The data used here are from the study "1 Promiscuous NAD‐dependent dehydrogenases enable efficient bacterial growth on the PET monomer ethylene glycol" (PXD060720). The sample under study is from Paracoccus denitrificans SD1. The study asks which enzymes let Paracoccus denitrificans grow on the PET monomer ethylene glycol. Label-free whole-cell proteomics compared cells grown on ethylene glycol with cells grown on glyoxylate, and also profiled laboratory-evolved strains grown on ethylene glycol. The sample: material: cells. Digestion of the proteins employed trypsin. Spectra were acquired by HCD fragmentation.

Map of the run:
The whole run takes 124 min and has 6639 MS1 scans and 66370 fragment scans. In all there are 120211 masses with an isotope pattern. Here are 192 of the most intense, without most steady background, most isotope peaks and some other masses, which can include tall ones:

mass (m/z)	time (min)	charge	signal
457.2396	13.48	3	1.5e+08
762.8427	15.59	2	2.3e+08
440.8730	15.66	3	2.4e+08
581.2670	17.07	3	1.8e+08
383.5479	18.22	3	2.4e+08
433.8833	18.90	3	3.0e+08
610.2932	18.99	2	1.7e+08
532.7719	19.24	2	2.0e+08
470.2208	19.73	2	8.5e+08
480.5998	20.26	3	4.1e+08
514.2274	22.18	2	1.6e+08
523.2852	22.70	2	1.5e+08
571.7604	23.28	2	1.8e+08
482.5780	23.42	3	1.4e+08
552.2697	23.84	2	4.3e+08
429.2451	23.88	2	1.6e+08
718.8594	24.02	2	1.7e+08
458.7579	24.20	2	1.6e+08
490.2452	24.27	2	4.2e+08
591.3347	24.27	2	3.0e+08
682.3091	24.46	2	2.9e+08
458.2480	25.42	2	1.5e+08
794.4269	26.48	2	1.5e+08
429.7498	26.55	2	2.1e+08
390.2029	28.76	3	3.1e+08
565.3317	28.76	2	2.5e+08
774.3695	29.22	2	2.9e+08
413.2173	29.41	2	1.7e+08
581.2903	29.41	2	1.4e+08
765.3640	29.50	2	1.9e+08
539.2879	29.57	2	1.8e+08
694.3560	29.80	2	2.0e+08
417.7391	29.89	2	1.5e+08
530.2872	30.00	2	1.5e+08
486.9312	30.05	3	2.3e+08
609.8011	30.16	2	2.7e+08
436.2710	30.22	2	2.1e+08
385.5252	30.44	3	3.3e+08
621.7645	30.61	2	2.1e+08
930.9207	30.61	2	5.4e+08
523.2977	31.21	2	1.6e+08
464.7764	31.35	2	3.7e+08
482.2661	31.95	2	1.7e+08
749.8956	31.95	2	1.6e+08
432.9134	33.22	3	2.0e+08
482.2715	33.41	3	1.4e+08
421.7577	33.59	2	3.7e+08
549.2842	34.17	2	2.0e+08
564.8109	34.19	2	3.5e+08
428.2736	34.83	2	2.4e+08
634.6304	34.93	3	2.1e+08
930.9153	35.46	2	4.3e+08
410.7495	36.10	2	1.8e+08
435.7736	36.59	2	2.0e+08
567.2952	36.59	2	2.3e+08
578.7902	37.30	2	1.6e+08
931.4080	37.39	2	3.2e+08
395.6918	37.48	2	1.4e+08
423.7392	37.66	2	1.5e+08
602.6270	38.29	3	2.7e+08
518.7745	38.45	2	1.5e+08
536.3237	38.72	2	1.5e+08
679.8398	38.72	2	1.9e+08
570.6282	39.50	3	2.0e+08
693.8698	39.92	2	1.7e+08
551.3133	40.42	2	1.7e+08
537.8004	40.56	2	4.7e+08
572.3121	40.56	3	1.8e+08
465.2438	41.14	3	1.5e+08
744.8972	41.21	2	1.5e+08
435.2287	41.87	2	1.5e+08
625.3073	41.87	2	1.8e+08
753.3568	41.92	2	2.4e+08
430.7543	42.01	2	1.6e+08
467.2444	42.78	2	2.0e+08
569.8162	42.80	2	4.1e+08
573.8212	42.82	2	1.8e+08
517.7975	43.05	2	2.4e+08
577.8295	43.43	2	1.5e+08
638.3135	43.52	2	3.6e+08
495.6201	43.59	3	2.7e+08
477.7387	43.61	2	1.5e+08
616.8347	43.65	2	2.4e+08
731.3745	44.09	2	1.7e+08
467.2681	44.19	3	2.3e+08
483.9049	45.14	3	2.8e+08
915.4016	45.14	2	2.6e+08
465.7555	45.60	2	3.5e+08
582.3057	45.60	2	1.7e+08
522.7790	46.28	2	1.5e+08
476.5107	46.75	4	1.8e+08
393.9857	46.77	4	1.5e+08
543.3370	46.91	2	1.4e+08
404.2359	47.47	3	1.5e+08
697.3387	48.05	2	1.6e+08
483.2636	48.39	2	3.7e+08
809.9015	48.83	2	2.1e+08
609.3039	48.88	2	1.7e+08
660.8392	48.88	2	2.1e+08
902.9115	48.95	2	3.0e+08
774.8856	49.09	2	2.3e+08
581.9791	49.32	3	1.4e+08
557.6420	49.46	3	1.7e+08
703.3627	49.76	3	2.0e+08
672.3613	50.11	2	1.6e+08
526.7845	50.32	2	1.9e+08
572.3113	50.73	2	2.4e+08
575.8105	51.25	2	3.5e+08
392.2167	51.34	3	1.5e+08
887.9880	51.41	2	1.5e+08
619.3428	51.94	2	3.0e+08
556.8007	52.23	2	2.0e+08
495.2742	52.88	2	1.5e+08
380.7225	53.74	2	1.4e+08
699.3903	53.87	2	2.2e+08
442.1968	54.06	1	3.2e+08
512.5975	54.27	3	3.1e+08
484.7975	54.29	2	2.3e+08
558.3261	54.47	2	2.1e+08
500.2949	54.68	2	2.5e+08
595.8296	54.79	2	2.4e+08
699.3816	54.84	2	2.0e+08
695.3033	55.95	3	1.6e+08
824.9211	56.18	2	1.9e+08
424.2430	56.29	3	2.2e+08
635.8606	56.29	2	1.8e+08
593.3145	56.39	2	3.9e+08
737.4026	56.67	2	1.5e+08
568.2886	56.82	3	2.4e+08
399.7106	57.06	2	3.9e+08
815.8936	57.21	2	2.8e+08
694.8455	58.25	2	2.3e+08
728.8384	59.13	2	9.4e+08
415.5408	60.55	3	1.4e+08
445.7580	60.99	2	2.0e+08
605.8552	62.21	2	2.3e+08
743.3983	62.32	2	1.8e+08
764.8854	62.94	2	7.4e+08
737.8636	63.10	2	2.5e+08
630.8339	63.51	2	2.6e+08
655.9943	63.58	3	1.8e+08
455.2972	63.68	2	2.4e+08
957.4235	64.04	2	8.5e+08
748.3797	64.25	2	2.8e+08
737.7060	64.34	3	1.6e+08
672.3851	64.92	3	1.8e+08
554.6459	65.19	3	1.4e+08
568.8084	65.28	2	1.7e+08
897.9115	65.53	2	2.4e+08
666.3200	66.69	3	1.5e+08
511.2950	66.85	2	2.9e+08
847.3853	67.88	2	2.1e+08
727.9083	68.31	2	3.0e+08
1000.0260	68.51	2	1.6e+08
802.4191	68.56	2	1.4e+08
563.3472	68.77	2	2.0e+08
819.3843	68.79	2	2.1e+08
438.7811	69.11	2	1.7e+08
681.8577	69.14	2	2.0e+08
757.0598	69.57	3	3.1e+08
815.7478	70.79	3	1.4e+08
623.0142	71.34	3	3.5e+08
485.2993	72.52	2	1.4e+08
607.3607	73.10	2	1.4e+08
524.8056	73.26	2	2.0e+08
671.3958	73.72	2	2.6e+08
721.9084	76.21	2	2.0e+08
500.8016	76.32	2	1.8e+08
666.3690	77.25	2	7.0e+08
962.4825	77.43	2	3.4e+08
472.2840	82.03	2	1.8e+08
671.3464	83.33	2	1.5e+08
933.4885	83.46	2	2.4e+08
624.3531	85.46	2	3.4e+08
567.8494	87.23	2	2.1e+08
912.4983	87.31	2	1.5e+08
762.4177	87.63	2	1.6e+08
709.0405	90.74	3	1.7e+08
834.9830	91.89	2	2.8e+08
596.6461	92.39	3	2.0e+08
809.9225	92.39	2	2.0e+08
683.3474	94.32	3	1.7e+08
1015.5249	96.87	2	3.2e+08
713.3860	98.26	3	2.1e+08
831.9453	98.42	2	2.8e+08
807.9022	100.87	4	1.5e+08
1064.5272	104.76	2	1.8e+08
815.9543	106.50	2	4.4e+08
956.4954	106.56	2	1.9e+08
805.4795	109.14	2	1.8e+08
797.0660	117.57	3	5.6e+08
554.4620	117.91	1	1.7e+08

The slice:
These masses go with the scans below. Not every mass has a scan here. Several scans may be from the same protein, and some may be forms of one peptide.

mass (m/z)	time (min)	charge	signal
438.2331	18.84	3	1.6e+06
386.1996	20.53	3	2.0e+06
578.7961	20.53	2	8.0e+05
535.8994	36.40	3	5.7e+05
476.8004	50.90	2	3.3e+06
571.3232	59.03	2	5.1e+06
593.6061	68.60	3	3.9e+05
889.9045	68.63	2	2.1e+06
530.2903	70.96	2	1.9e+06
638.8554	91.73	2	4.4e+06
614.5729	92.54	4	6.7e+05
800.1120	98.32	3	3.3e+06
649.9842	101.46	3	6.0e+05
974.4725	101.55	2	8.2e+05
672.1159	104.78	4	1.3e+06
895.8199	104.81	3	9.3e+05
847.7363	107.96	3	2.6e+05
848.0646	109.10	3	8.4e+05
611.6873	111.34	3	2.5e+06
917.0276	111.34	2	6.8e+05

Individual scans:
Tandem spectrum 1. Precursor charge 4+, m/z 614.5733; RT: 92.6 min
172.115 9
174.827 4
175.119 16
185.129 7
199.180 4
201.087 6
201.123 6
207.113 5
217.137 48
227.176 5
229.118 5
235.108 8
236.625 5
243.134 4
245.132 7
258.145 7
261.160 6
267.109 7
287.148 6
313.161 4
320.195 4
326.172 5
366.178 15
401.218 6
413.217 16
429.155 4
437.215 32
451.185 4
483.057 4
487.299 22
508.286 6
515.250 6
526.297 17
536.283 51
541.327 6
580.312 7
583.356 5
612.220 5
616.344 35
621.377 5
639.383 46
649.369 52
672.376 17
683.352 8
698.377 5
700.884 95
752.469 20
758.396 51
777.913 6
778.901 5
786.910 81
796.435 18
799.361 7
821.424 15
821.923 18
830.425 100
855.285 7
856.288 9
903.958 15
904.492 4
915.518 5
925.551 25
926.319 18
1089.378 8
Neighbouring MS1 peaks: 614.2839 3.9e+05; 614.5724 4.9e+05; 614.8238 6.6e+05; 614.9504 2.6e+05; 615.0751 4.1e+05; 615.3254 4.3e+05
Peaks accounted for:
- y1, 175.12
- int. AL, 185.13
- int. EA, 201.09
- a2, 201.12
- int. FS-CO, 207.11
- b2, 229.12
- int. FS, 235.11
- int. LF, 261.16
- b3, 366.18
- b4, 437.22
- y4, 487.30
- a5, 508.29
- b5, 536.28
- y9^2, 541.33
- y5, 616.34
- b6, 649.37
- y11^2, 672.38
- y6-NH3, 698.38
- y12^2, 700.88
- y13^2, 758.40
- y14^2, 786.91
- b7, 796.44
- y15-H2O^2, 821.42
- y15-H2O^2 isotope, 821.92
- y15^2, 830.43
- y16^2, 903.96
- y8, 925.55
Best hit: LDHAVLFSGDGDFRPLVEALQR (near certain)
From: NYN domain-containing protein (Pden_1403, A1B1W0)

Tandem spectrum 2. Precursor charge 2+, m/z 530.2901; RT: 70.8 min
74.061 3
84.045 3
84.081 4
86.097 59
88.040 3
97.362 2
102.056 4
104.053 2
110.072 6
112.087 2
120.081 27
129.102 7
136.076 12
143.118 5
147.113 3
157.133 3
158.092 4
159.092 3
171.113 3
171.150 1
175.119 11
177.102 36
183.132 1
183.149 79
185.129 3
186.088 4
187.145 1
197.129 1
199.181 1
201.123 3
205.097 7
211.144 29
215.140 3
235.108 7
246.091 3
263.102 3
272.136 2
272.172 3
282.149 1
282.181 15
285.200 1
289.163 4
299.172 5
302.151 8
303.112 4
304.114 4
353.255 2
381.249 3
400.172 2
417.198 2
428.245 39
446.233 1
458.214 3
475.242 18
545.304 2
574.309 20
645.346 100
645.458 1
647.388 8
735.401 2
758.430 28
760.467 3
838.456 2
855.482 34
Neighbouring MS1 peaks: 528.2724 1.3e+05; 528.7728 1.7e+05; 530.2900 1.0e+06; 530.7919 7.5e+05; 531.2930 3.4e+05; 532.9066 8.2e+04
Peaks accounted for:
- immonium L/I, 86.10
- immonium R-NH3, 112.09
- immonium F, 120.08
- int. AV-CO, 143.12
- int. IA-CO, 157.13
- y1-NH3, 158.09
- immonium W, 159.09
- int. AV, 171.11
- y1, 175.12
- a2, 177.10
- int. PI-CO, 183.15
- int. IA, 185.13
- b2, 205.10
- int. PI, 211.14
- y2-NH3, 272.14
- int. PIA, 282.18
- y2, 289.16
- b3, 302.15
- int. PIAV, 381.25
- y7^2, 428.25
- y3-NH3, 458.21
- y3, 475.24
- y4, 574.31
- y5, 645.35
- y6, 758.43
- y7-NH3, 838.46
- y7, 855.48
Best hit: GFPIAVWNR (near certain)
From: 6-phosphogluconate dehydrogenase, decarboxylating (Pden_2393, A1B4N7)

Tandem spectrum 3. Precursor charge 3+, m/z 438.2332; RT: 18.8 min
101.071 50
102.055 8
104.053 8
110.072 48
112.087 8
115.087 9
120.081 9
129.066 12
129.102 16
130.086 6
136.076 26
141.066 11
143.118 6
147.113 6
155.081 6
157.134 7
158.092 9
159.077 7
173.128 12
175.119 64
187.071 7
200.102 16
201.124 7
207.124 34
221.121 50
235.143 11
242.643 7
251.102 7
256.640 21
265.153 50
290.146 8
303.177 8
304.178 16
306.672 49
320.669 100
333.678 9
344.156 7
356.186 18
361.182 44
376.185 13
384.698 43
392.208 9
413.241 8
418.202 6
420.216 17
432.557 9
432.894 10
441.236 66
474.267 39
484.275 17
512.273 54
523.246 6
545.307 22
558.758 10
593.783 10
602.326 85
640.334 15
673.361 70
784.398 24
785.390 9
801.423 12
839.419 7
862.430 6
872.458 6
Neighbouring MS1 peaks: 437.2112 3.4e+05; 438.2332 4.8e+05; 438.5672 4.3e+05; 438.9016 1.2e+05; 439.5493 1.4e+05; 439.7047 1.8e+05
Peaks accounted for:
- immonium Q, 101.07
- immonium H, 110.07
- immonium R-NH3, 112.09
- immonium F, 120.08
- int. AG, 129.07
- y1-NH3, 158.09
- int. AD-CO, 159.08
- y1, 175.12
- int. AD, 187.07
- int. AQ, 200.10
- b3^2, 221.12
- b4^2, 256.64
- y2, 290.15
- b2, 304.18
- b5^2, 320.67
- y3-NH3, 344.16
- b6^2, 356.19
- y3, 361.18
- b7-NH3^2, 376.19
- b7^2, 384.70
- y8-H2O^2, 392.21
- a3, 413.24
- b8^2, 420.22
- precursor-NH3^3, 432.56
- precursor-NH3^3 isotope, 432.89
- b3, 441.24
- y4, 474.27
- a4, 484.28
- b4, 512.27
- y5, 545.31
- y6, 602.33
- b5, 640.33
- y7, 673.36
- y8-NH3, 784.40
- y8, 801.42
- b8, 839.42
- y9, 872.46
Best hit: RFHAQAGALADR (near certain)
From: 6-phosphogluconate dehydrogenase, decarboxylating (Pden_2393, A1B4N7)

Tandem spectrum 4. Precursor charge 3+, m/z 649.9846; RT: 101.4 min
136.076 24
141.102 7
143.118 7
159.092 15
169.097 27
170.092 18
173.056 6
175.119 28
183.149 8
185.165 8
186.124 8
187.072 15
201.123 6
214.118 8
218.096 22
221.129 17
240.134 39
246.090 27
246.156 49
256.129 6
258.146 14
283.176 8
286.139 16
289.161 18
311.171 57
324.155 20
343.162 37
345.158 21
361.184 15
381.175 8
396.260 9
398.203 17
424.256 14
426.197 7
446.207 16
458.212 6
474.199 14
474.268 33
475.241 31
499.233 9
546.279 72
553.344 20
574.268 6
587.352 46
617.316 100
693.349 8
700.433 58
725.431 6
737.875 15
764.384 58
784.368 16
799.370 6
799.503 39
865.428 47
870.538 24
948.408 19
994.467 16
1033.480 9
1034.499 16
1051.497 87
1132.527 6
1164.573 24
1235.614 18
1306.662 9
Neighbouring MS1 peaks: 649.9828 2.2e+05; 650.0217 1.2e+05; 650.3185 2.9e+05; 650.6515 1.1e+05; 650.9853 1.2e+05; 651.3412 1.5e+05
Peaks accounted for:
- int. PA-CO, 141.10
- immonium W, 159.09
- int. PA, 169.10
- b2, 173.06
- y1, 175.12
- int. GE, 187.07
- int. AAA, 214.12
- int. PAA, 240.13
- a3, 258.15
- b3, 286.14
- y2, 289.16
- int. PAAA, 311.17
- b4, 343.16
- int. PAAAI, 424.26
- a5, 446.21
- y3-NH3, 458.21
- b5, 474.20
- y3, 475.24
- y4, 546.28
- y5, 617.32
- y14^2, 737.88
- y6, 764.38
- b9, 784.37
- y7, 865.43
- y8, 994.47
- y9-H2O, 1033.48
- y9, 1051.50
- y10, 1164.57
- y11, 1235.61
- y12, 1306.66
Best hit: DGLGMPAAAIGETFAAWNR (near certain)
From: 6-phosphogluconate dehydrogenase, decarboxylating (Pden_2393, A1B4N7)

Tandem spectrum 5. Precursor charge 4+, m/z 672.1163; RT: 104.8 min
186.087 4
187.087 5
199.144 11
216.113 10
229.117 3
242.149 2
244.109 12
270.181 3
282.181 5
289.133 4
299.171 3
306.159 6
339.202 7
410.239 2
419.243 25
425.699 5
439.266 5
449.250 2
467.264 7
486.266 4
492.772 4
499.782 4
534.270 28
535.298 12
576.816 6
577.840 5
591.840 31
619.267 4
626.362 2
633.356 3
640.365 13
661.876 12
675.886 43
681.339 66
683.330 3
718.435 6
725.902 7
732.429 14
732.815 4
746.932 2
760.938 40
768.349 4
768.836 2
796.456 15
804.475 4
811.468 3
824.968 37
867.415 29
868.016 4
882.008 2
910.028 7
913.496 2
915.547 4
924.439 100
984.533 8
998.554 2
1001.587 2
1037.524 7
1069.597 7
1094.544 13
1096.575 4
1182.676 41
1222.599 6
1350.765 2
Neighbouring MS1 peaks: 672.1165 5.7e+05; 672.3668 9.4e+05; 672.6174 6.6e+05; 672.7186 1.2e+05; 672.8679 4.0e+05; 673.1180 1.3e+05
Peaks accounted for:
- int. QG, 186.09
- b2, 199.14
- int. GW-CO, 216.11
- int. DL, 229.12
- int. ALG, 242.15
- int. GW, 244.11
- b3, 270.18
- int. ALP, 282.18
- y2-NH3, 289.13
- int. VAQ, 299.17
- y2, 306.16
- int. PALG, 339.20
- int. PALGA, 410.24
- y3, 419.24
- y6-NH3^2, 425.70
- int. PALGAG, 467.26
- b10^2, 499.78
- y4, 534.27
- b11^2, 535.30
- b12^2, 591.84
- b13^2, 640.37
- b14^2, 675.89
- y5, 681.34
- b15^2, 732.43
- b16^2, 760.94
- b17^2, 796.46
- b8, 804.48
- b18^2, 824.97
- y6, 867.42
- b20^2, 910.03
- y7, 924.44
- b10, 998.55
- y8, 1037.52
- b11, 1069.60
- y9, 1094.54
- b12, 1182.68
- y11, 1222.60
- b14, 1350.77
Best hit: VVAQGVLHGHALPALGAGLGWFDLMR (near certain)
From: 6-phosphogluconate dehydrogenase, decarboxylating (Pden_2393, A1B4N7)

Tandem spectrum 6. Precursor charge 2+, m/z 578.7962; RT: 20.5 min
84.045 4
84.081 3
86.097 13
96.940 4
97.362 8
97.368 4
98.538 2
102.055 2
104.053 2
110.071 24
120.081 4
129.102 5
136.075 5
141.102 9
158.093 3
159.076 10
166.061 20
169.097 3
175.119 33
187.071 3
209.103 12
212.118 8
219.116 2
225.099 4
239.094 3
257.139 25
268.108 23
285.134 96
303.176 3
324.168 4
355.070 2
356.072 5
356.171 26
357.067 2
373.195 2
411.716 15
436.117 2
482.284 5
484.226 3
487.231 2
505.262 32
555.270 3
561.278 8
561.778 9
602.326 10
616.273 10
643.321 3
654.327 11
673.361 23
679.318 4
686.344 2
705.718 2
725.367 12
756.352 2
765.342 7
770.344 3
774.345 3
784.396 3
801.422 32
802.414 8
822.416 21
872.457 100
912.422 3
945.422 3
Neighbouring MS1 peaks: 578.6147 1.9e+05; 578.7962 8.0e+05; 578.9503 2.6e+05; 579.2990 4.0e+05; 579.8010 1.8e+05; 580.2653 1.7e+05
Relative to scan 3, the neutral mass is about 156.10 Da lighter. Shared peaks include that scan's y1, y6, y7, y8 and y9. Moved by the same mass: that scan's b3 to 285.13 (b2 here), b4 to 356.17 (b3 here), b5 to 484.23 (b4 here).
Peaks accounted for:
- immonium Q-NH3, 84.05
- immonium L/I, 86.10
- immonium H, 110.07
- immonium F, 120.08
- y1-NH3, 158.09
- int. AD-CO, 159.08
- y1, 175.12
- int. AD, 187.07
- int. HA, 209.10
- a2, 257.14
- b2, 285.13
- b3, 356.17
- b4, 484.23
- y10^2, 505.26
- b5, 555.27
- y6, 602.33
- y7, 673.36
- y8-NH3, 784.40
- y8, 801.42
- y9, 872.46
Best hit: FHAQAGALADR (near certain)
From: 6-phosphogluconate dehydrogenase, decarboxylating (Pden_2393, A1B4N7)

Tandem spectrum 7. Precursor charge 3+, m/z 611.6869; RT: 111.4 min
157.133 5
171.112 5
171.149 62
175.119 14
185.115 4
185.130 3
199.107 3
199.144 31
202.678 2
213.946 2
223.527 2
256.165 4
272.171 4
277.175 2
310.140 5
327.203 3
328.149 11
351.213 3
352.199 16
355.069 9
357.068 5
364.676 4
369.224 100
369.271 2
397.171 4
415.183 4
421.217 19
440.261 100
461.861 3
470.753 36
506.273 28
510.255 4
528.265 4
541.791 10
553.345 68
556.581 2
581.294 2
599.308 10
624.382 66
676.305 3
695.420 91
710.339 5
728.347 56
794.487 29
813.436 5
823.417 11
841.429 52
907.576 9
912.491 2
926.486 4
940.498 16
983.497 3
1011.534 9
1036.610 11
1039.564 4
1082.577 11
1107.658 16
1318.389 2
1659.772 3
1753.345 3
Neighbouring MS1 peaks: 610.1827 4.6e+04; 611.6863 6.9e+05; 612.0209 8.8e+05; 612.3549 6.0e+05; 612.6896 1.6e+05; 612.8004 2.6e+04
Peaks accounted for:
- int. LA-CO, 157.13
- int. VA, 171.11
- a2, 171.15
- y1, 175.12
- y3^2, 185.12
- int. LA, 185.13
- int. PT, 199.11
- b2, 199.14
- int. AAI, 256.17
- y2, 272.17
- y5^2, 277.18
- int. PTE-H2O, 310.14
- int. AAIA, 327.20
- int. PTE, 328.15
- y3-H2O, 351.21
- y3-NH3, 352.20
- y3, 369.22
- int. PTES, 415.18
- y4, 440.26
- int. PTESL, 528.27
- y5, 553.35
- y6, 624.38
- y7, 695.42
- y8, 794.49
- y9, 907.58
- b9, 926.49
- y10, 1036.61
- b10, 1039.56
- y11, 1107.66
Best hit: VVPTESLAELVAAIAPPR (near certain)
From: 6-phosphogluconate dehydrogenase, decarboxylating (Pden_2393, A1B4N7)

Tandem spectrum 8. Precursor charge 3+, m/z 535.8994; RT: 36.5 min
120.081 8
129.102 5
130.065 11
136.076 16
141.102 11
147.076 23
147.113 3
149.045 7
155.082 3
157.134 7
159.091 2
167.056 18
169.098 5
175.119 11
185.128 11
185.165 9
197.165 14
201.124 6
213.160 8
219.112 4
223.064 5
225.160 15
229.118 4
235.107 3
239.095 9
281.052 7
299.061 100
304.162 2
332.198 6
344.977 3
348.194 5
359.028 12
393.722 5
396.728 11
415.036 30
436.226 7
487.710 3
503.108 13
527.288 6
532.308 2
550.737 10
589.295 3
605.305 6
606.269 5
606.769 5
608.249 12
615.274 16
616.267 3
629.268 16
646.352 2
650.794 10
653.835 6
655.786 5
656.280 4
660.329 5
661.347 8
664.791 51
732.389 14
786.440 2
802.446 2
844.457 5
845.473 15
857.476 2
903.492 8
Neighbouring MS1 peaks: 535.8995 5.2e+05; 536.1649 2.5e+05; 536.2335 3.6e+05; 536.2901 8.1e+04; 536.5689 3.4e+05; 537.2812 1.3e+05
Peaks accounted for:
- y2, 147.08
- immonium W, 159.09
- a2, 201.12
- b2, 229.12
- b9^2, 487.71
- b11^2, 629.27
- b12-H2O^2, 655.79
- b12-NH3^2, 656.28
- b12^2, 664.79
Best hit: LDGQDNHHGPWAMAG (likely)
From: 6-phosphogluconate dehydrogenase, decarboxylating (Pden_2393, A1B4N7), if the peptide is right

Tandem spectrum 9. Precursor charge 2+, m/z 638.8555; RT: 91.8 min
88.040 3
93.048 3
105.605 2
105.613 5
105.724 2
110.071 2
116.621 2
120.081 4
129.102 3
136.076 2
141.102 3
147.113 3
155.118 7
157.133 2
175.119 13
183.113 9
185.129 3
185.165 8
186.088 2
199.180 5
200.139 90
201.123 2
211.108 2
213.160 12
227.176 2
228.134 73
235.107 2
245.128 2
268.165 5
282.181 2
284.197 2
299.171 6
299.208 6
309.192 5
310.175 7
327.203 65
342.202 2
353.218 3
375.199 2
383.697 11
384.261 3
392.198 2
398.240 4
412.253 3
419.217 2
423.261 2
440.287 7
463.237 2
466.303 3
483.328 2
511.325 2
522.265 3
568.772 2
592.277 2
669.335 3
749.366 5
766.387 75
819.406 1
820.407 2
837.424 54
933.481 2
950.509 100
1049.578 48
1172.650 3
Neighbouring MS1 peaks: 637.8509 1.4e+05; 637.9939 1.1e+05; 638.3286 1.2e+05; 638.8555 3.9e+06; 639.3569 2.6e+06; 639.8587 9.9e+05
Peaks accounted for:
- immonium F, 120.08
- int. LA-CO, 157.13
- y1, 175.12
- int. LA, 185.13
- int. LV-CO, 185.17
- a2, 200.14
- b2-NH3, 211.11
- int. LV, 213.16
- b2, 228.13
- int. PF, 245.13
- int. LAP, 282.18
- int. VLA, 284.20
- a3, 299.21
- b3-H2O, 309.19
- b3-NH3, 310.18
- b3, 327.20
- y3, 375.20
- y6^2, 383.70
- int. PFF, 392.20
- y7^2, 419.22
- b4-NH3, 423.26
- b4, 440.29
- int. APFF, 463.24
- a5, 483.33
- b5, 511.33
- y4, 522.27
- int. PFFAE, 592.28
- y5, 669.34
- y6-NH3, 749.37
- y6, 766.39
- y7, 837.42
- y8-NH3, 933.48
- y8, 950.51
- y9, 1049.58
Best hit: NLVLAPFFAER (near certain)
From: 6-phosphogluconate dehydrogenase, decarboxylating (Pden_2393, A1B4N7)

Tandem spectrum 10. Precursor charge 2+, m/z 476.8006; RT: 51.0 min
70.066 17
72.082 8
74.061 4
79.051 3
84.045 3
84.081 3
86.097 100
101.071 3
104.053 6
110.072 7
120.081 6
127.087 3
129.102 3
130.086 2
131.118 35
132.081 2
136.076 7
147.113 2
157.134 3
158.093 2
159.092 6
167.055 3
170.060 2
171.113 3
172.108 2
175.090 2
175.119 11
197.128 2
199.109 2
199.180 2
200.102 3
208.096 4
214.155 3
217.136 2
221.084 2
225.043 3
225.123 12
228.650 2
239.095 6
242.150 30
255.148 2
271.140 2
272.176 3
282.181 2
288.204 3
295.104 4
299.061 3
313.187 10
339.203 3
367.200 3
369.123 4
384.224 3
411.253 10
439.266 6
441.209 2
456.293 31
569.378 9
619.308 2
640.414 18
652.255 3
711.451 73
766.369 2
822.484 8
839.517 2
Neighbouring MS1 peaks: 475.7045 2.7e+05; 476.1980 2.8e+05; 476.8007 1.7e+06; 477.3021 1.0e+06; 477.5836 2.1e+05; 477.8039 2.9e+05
Peaks accounted for:
- immonium P, 70.07
- immonium Q-NH3, 84.05
- immonium L/I, 86.10
- immonium Q, 101.07
- y1-NH3, 158.09
- int. QA-CO, 172.11
- y1, 175.12
- int. QA, 200.10
- a2, 214.16
- b2-NH3, 225.12
- y4^2, 228.65
- b2, 242.15
- int. QAA, 271.14
- int. AIP, 282.18
- y2, 288.20
- b3, 313.19
- b4-NH3, 367.20
- b4, 384.22
- y4-NH3, 439.27
- y4, 456.29
- y5, 569.38
- y6, 640.41
- y7, 711.45
- y8-NH3, 822.48
- y8, 839.52
Best hit: LQAAIPALR (near certain)
From: 6-phosphogluconate dehydrogenase, decarboxylating (Pden_2393, A1B4N7)

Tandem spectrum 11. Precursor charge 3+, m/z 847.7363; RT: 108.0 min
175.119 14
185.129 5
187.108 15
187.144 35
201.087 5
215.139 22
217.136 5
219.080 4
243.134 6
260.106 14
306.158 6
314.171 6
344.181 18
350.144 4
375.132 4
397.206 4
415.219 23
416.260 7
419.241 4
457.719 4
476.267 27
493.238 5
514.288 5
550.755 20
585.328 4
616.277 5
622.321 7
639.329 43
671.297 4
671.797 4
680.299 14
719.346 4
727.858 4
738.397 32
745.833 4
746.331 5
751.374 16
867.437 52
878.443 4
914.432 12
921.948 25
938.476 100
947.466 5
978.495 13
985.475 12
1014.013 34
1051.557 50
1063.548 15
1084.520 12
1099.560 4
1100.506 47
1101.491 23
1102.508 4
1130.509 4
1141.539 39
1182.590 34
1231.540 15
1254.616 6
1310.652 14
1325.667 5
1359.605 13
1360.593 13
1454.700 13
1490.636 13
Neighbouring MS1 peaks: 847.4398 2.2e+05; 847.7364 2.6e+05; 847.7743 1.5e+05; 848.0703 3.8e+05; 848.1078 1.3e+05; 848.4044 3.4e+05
Peaks accounted for:
- y1, 175.12
- int. IA, 185.13
- int. AE, 201.09
- int. IE-CO, 215.14
- int. IE, 243.13
- int. MQ, 260.11
- y2, 306.16
- int. IAE, 314.17
- int. DMQ, 375.13
- y3, 419.24
- b8^2, 457.72
- y4, 476.27
- b9^2, 493.24
- b10^2, 550.76
- b11^2, 616.28
- b6, 622.32
- y5, 639.33
- b12-H2O^2, 671.30
- b12-NH3^2, 671.80
- b12^2, 680.30
- y6, 738.40
- b13^2, 745.83
- b13^2 isotope, 746.33
- b7, 751.37
- y7, 867.44
- b8, 914.43
- y8, 938.48
- b9, 985.48
- y9, 1051.56
- b10, 1100.51
- y19^2, 1102.51
- y10, 1182.59
- b11, 1231.54
- y11, 1310.65
- b12, 1359.61
- b13, 1490.64
Best hit: TVHNGIEYADMQMIAEVYGLMR (near certain)
From: 6-phosphogluconate dehydrogenase, decarboxylating (Pden_2393, A1B4N7)

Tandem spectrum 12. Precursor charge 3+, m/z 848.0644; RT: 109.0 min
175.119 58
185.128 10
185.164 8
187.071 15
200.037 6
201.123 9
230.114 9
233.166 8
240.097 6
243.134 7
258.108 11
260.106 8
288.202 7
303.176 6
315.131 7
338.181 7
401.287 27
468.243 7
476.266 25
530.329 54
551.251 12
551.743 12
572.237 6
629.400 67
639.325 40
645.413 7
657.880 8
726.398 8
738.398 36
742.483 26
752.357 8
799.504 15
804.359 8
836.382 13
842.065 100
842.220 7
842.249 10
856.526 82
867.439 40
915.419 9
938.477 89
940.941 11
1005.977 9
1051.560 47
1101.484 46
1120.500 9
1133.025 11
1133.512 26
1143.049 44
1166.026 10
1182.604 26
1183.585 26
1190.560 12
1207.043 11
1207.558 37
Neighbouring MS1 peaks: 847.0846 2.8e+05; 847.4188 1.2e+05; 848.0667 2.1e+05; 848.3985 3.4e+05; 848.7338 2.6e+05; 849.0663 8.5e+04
Relative to scan 11, the neutral mass is about 0.98 Da heavier. Recurring here: that scan's y1, y4, y5, y6, y7, y8, y9 and y10. Moved by the same mass, divided by the ion's charge: that scan's b7 to 752.36, b8 to 915.42, b10 to 1101.48, b10^2 to 551.25.
Peaks accounted for:
- y1, 175.12
- int. IA, 185.13
- int. AD, 187.07
- b2, 201.12
- int. IE, 243.13
- int. MQ, 260.11
- b3, 338.18
- y4, 476.27
- b10^2, 551.25
- y5, 639.33
- y6, 738.40
- b7, 752.36
- precursor-H2O^3, 842.07
- y7, 867.44
- b8, 915.42
- y8, 938.48
- y9, 1051.56
- b10, 1101.48
- y10, 1182.60
Best hit: TVHN[Deamidated]GIEYADMQMIAEVYGLMR (very likely)
From: 6-phosphogluconate dehydrogenase, decarboxylating (Pden_2393, A1B4N7)

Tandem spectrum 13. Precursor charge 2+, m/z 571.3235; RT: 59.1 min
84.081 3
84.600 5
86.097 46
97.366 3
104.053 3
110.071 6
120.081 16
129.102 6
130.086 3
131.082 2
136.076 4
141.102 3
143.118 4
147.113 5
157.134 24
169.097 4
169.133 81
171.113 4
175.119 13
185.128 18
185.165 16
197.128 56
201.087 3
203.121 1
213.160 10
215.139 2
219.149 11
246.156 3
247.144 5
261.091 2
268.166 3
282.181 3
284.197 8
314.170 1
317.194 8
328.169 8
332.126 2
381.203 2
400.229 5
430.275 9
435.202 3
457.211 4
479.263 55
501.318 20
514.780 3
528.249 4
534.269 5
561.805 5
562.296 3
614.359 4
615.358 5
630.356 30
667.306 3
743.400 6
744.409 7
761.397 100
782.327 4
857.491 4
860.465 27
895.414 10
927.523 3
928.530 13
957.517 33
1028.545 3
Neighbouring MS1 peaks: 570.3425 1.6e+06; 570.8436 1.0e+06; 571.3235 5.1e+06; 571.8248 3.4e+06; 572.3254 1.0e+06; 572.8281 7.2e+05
Peaks accounted for:
- immonium L/I, 86.10
- immonium M, 104.05
- int. AP-CO, 141.10
- a2, 157.13
- int. AP, 169.10
- int. PV-CO, 169.13
- y1, 175.12
- b2, 185.13
- int. PV, 197.13
- int. EA, 201.09
- y2, 246.16
- int. ME, 261.09
- int. APV, 268.17
- b3, 282.18
- int. EAI, 314.17
- y3, 317.19
- int. PVM, 328.17
- int. MEA, 332.13
- y7^2, 381.20
- y4, 430.28
- int. PVME, 457.21
- y9^2, 479.26
- y5, 501.32
- y10^2, 514.78
- int. PVMEA, 528.25
- y6, 630.36
- y7, 761.40
- y8, 860.47
- y9, 957.52
- y10, 1028.55
Best hit: IAPVMEAIAAR (near certain)
From: 6-phosphogluconate dehydrogenase, decarboxylating (Pden_2393, A1B4N7)
Probable co-eluting peptide: LVALELTPAGR (2+), giving b2 213.16, b3 284.20, y4 400.23, y6 614.36, y7 743.40, y9 927.52

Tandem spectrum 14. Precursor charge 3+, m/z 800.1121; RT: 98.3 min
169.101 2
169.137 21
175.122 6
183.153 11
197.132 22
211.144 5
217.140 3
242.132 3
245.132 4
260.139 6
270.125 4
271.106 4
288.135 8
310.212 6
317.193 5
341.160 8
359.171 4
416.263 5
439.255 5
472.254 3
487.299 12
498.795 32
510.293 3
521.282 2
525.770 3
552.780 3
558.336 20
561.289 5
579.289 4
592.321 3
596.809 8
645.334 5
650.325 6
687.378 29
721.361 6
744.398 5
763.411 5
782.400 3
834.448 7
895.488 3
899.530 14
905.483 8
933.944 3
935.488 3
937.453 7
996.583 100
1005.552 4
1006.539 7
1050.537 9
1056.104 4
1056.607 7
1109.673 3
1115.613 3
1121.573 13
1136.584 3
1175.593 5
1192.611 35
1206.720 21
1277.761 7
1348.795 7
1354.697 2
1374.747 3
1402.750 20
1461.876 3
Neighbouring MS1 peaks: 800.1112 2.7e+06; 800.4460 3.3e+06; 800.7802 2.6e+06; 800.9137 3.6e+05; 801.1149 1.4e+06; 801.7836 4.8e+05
Peaks accounted for:
- int. PI, 211.14
- a2, 260.14
- b2-H2O, 270.13
- b2, 288.14
- int. IPV, 310.21
- y3, 317.19
- b3-H2O, 341.16
- b3, 359.17
- y4, 416.26
- int. PVIE, 439.26
- b4, 472.25
- y5, 487.30
- y10^2, 498.80
- int. PVIEA, 510.29
- b9^2, 525.77
- b10-NH3^2, 552.78
- y6, 558.34
- b10^2, 561.29
- b11^2, 596.81
- b12^2, 645.33
- y7, 687.38
- y9, 899.53
- b8, 937.45
- y10, 996.58
- b9, 1050.54
- y21^2, 1056.10
- y21^2 isotope, 1056.61
- y11, 1109.67
- b10, 1121.57
- b11-NH3, 1175.59
- b11, 1192.61
- y12, 1206.72
- y13, 1277.76
- y14, 1348.80
- a13, 1374.75
- b13, 1402.75
- y15, 1461.88
Best hit: WTAIEAQHLAAPIPVIEAAVAAR (near certain)
From: 6-phosphogluconate dehydrogenase, decarboxylating (Pden_2393, A1B4N7)

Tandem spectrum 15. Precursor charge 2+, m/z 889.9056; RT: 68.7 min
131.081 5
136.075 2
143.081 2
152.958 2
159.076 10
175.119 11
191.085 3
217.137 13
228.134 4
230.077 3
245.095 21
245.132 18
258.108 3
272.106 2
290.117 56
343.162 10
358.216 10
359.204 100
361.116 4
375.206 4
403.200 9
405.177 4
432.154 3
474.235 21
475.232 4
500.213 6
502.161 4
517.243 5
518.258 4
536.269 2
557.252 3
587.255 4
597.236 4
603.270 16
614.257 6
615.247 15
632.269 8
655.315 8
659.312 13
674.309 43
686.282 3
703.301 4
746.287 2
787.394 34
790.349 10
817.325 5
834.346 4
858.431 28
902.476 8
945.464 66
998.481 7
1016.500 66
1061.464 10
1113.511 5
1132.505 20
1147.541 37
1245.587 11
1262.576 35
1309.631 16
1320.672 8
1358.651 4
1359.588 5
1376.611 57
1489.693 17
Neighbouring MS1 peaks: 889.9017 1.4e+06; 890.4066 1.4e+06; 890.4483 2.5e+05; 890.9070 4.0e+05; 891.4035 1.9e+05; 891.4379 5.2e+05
Peaks accounted for:
- a2, 131.08
- b2, 159.08
- y1, 175.12
- int. ML-CO, 217.14
- int. LN, 228.13
- int. ND, 230.08
- int. ML, 245.13
- b3-H2O, 272.11
- b3, 290.12
- int. LND, 343.16
- y3, 359.20
- int. NDM, 361.12
- a4, 375.21
- b4, 403.20
- int. NDMA, 432.15
- y4, 474.24
- b5-NH3, 500.21
- b5, 517.24
- y5, 603.27
- b6-H2O, 614.26
- b6-NH3, 615.25
- b6, 632.27
- y6, 674.31
- b7-NH3, 746.29
- y7, 787.39
- b8-NH3, 817.33
- b8, 834.35
- y8, 858.43
- y9, 945.46
- y10-H2O, 998.48
- y10, 1016.50
- y11, 1147.54
- y12, 1262.58
- y13-NH3, 1359.59
- y13, 1376.61
- y14, 1489.69
Best hit: SAMLNDMASALAEDPSR (near certain)
From: 6-phosphogluconate dehydrogenase, decarboxylating (Pden_2393, A1B4N7)

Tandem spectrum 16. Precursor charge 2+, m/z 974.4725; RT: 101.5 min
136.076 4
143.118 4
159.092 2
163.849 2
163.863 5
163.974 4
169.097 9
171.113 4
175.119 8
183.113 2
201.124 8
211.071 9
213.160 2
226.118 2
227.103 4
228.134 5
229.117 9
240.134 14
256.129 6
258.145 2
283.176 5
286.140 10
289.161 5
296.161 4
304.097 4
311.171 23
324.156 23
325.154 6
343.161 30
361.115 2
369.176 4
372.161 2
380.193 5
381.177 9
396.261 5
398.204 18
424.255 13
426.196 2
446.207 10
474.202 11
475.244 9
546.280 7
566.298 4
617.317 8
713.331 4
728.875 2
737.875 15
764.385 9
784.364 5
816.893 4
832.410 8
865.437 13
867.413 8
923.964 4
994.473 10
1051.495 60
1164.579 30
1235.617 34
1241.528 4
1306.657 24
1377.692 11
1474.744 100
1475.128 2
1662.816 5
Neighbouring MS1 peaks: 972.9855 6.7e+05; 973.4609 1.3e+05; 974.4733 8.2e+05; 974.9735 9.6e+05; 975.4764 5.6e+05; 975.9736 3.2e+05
Same neutral mass as scan 4, in a different charge state and at about the same time. Shared peaks include that scan's y6, y7, y8, y9, y10, y11, y12 and y14^2.
Peaks accounted for:
- int. GL-CO, 143.12
- immonium W, 159.09
- int. PA, 169.10
- int. GL, 171.11
- y1, 175.12
- int. GLG, 228.13
- int. PAA, 240.13
- a3, 258.15
- b3, 286.14
- y2, 289.16
- int. PAAA, 311.17
- b4-H2O, 325.15
- b4, 343.16
- int. PAAAI, 424.26
- a5, 446.21
- b5, 474.20
- y3, 475.24
- y4, 546.28
- y5, 617.32
- b8, 713.33
- y14-H2O^2, 728.88
- y14^2, 737.88
- y6, 764.39
- b9, 784.36
- y7, 865.44
- y8, 994.47
- y9, 1051.50
- y10, 1164.58
- y11, 1235.62
- y12, 1306.66
- y13, 1377.69
- y14, 1474.74
- y16, 1662.82
Best hit: DGLGMPAAAIGETFAAWNR (near certain)
From: 6-phosphogluconate dehydrogenase, decarboxylating (Pden_2393, A1B4N7)

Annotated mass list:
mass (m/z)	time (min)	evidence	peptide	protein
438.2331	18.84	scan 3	RFHAQAGALADR	6-phosphogluconate dehydrogenase, decarboxylating (A1B4N7)
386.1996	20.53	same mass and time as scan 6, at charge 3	FHAQAGALADR	6-phosphogluconate dehydrogenase, decarboxylating (A1B4N7)
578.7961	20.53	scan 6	FHAQAGALADR	6-phosphogluconate dehydrogenase, decarboxylating (A1B4N7)
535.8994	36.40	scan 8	LDGQDNHHGPWAMAG (uncertain)	6-phosphogluconate dehydrogenase, decarboxylating (A1B4N7), if the peptide is right
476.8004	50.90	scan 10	LQAAIPALR	6-phosphogluconate dehydrogenase, decarboxylating (A1B4N7)
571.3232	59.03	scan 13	IAPVMEAIAAR	6-phosphogluconate dehydrogenase, decarboxylating (A1B4N7)
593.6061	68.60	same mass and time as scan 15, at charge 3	SAMLNDMASALAEDPSR	6-phosphogluconate dehydrogenase, decarboxylating (A1B4N7)
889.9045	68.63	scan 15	SAMLNDMASALAEDPSR	6-phosphogluconate dehydrogenase, decarboxylating (A1B4N7)
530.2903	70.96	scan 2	GFPIAVWNR	6-phosphogluconate dehydrogenase, decarboxylating (A1B4N7)
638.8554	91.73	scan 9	NLVLAPFFAER	6-phosphogluconate dehydrogenase, decarboxylating (A1B4N7)
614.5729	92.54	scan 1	LDHAVLFSGDGDFRPLVEALQR	NYN domain-containing protein (A1B1W0)
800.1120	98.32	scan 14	WTAIEAQHLAAPIPVIEAAVAAR	6-phosphogluconate dehydrogenase, decarboxylating (A1B4N7)
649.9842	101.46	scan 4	DGLGMPAAAIGETFAAWNR	6-phosphogluconate dehydrogenase, decarboxylating (A1B4N7)
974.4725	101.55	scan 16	DGLGMPAAAIGETFAAWNR	6-phosphogluconate dehydrogenase, decarboxylating (A1B4N7)
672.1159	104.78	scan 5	VVAQGVLHGHALPALGAGLGWFDLMR	6-phosphogluconate dehydrogenase, decarboxylating (A1B4N7)
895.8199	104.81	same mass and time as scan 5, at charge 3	VVAQGVLHGHALPALGAGLGWFDLMR	6-phosphogluconate dehydrogenase, decarboxylating (A1B4N7)
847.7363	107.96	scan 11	TVHNGIEYADMQMIAEVYGLMR	6-phosphogluconate dehydrogenase, decarboxylating (A1B4N7)
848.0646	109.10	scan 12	TVHN[Deamidated]GIEYADMQMIAEVYGLMR	6-phosphogluconate dehydrogenase, decarboxylating (A1B4N7)
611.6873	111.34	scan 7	VVPTESLAELVAAIAPPR	6-phosphogluconate dehydrogenase, decarboxylating (A1B4N7)
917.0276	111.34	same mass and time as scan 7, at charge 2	VVPTESLAELVAAIAPPR	6-phosphogluconate dehydrogenase, decarboxylating (A1B4N7)

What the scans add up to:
- Scans 2, 3, 4, 5, 6, 7, 9, 10, 11, 12, 13, 14, 15 and 16: 12 peptides of 6-phosphogluconate dehydrogenase, decarboxylating (Pden_2393, A1B4N7). These scans cover residues 26-34, 41-70, 152-162, 184-224, 266-288, 365-401 and 403-428 of its 466 residues. Scan 8 may belong here too.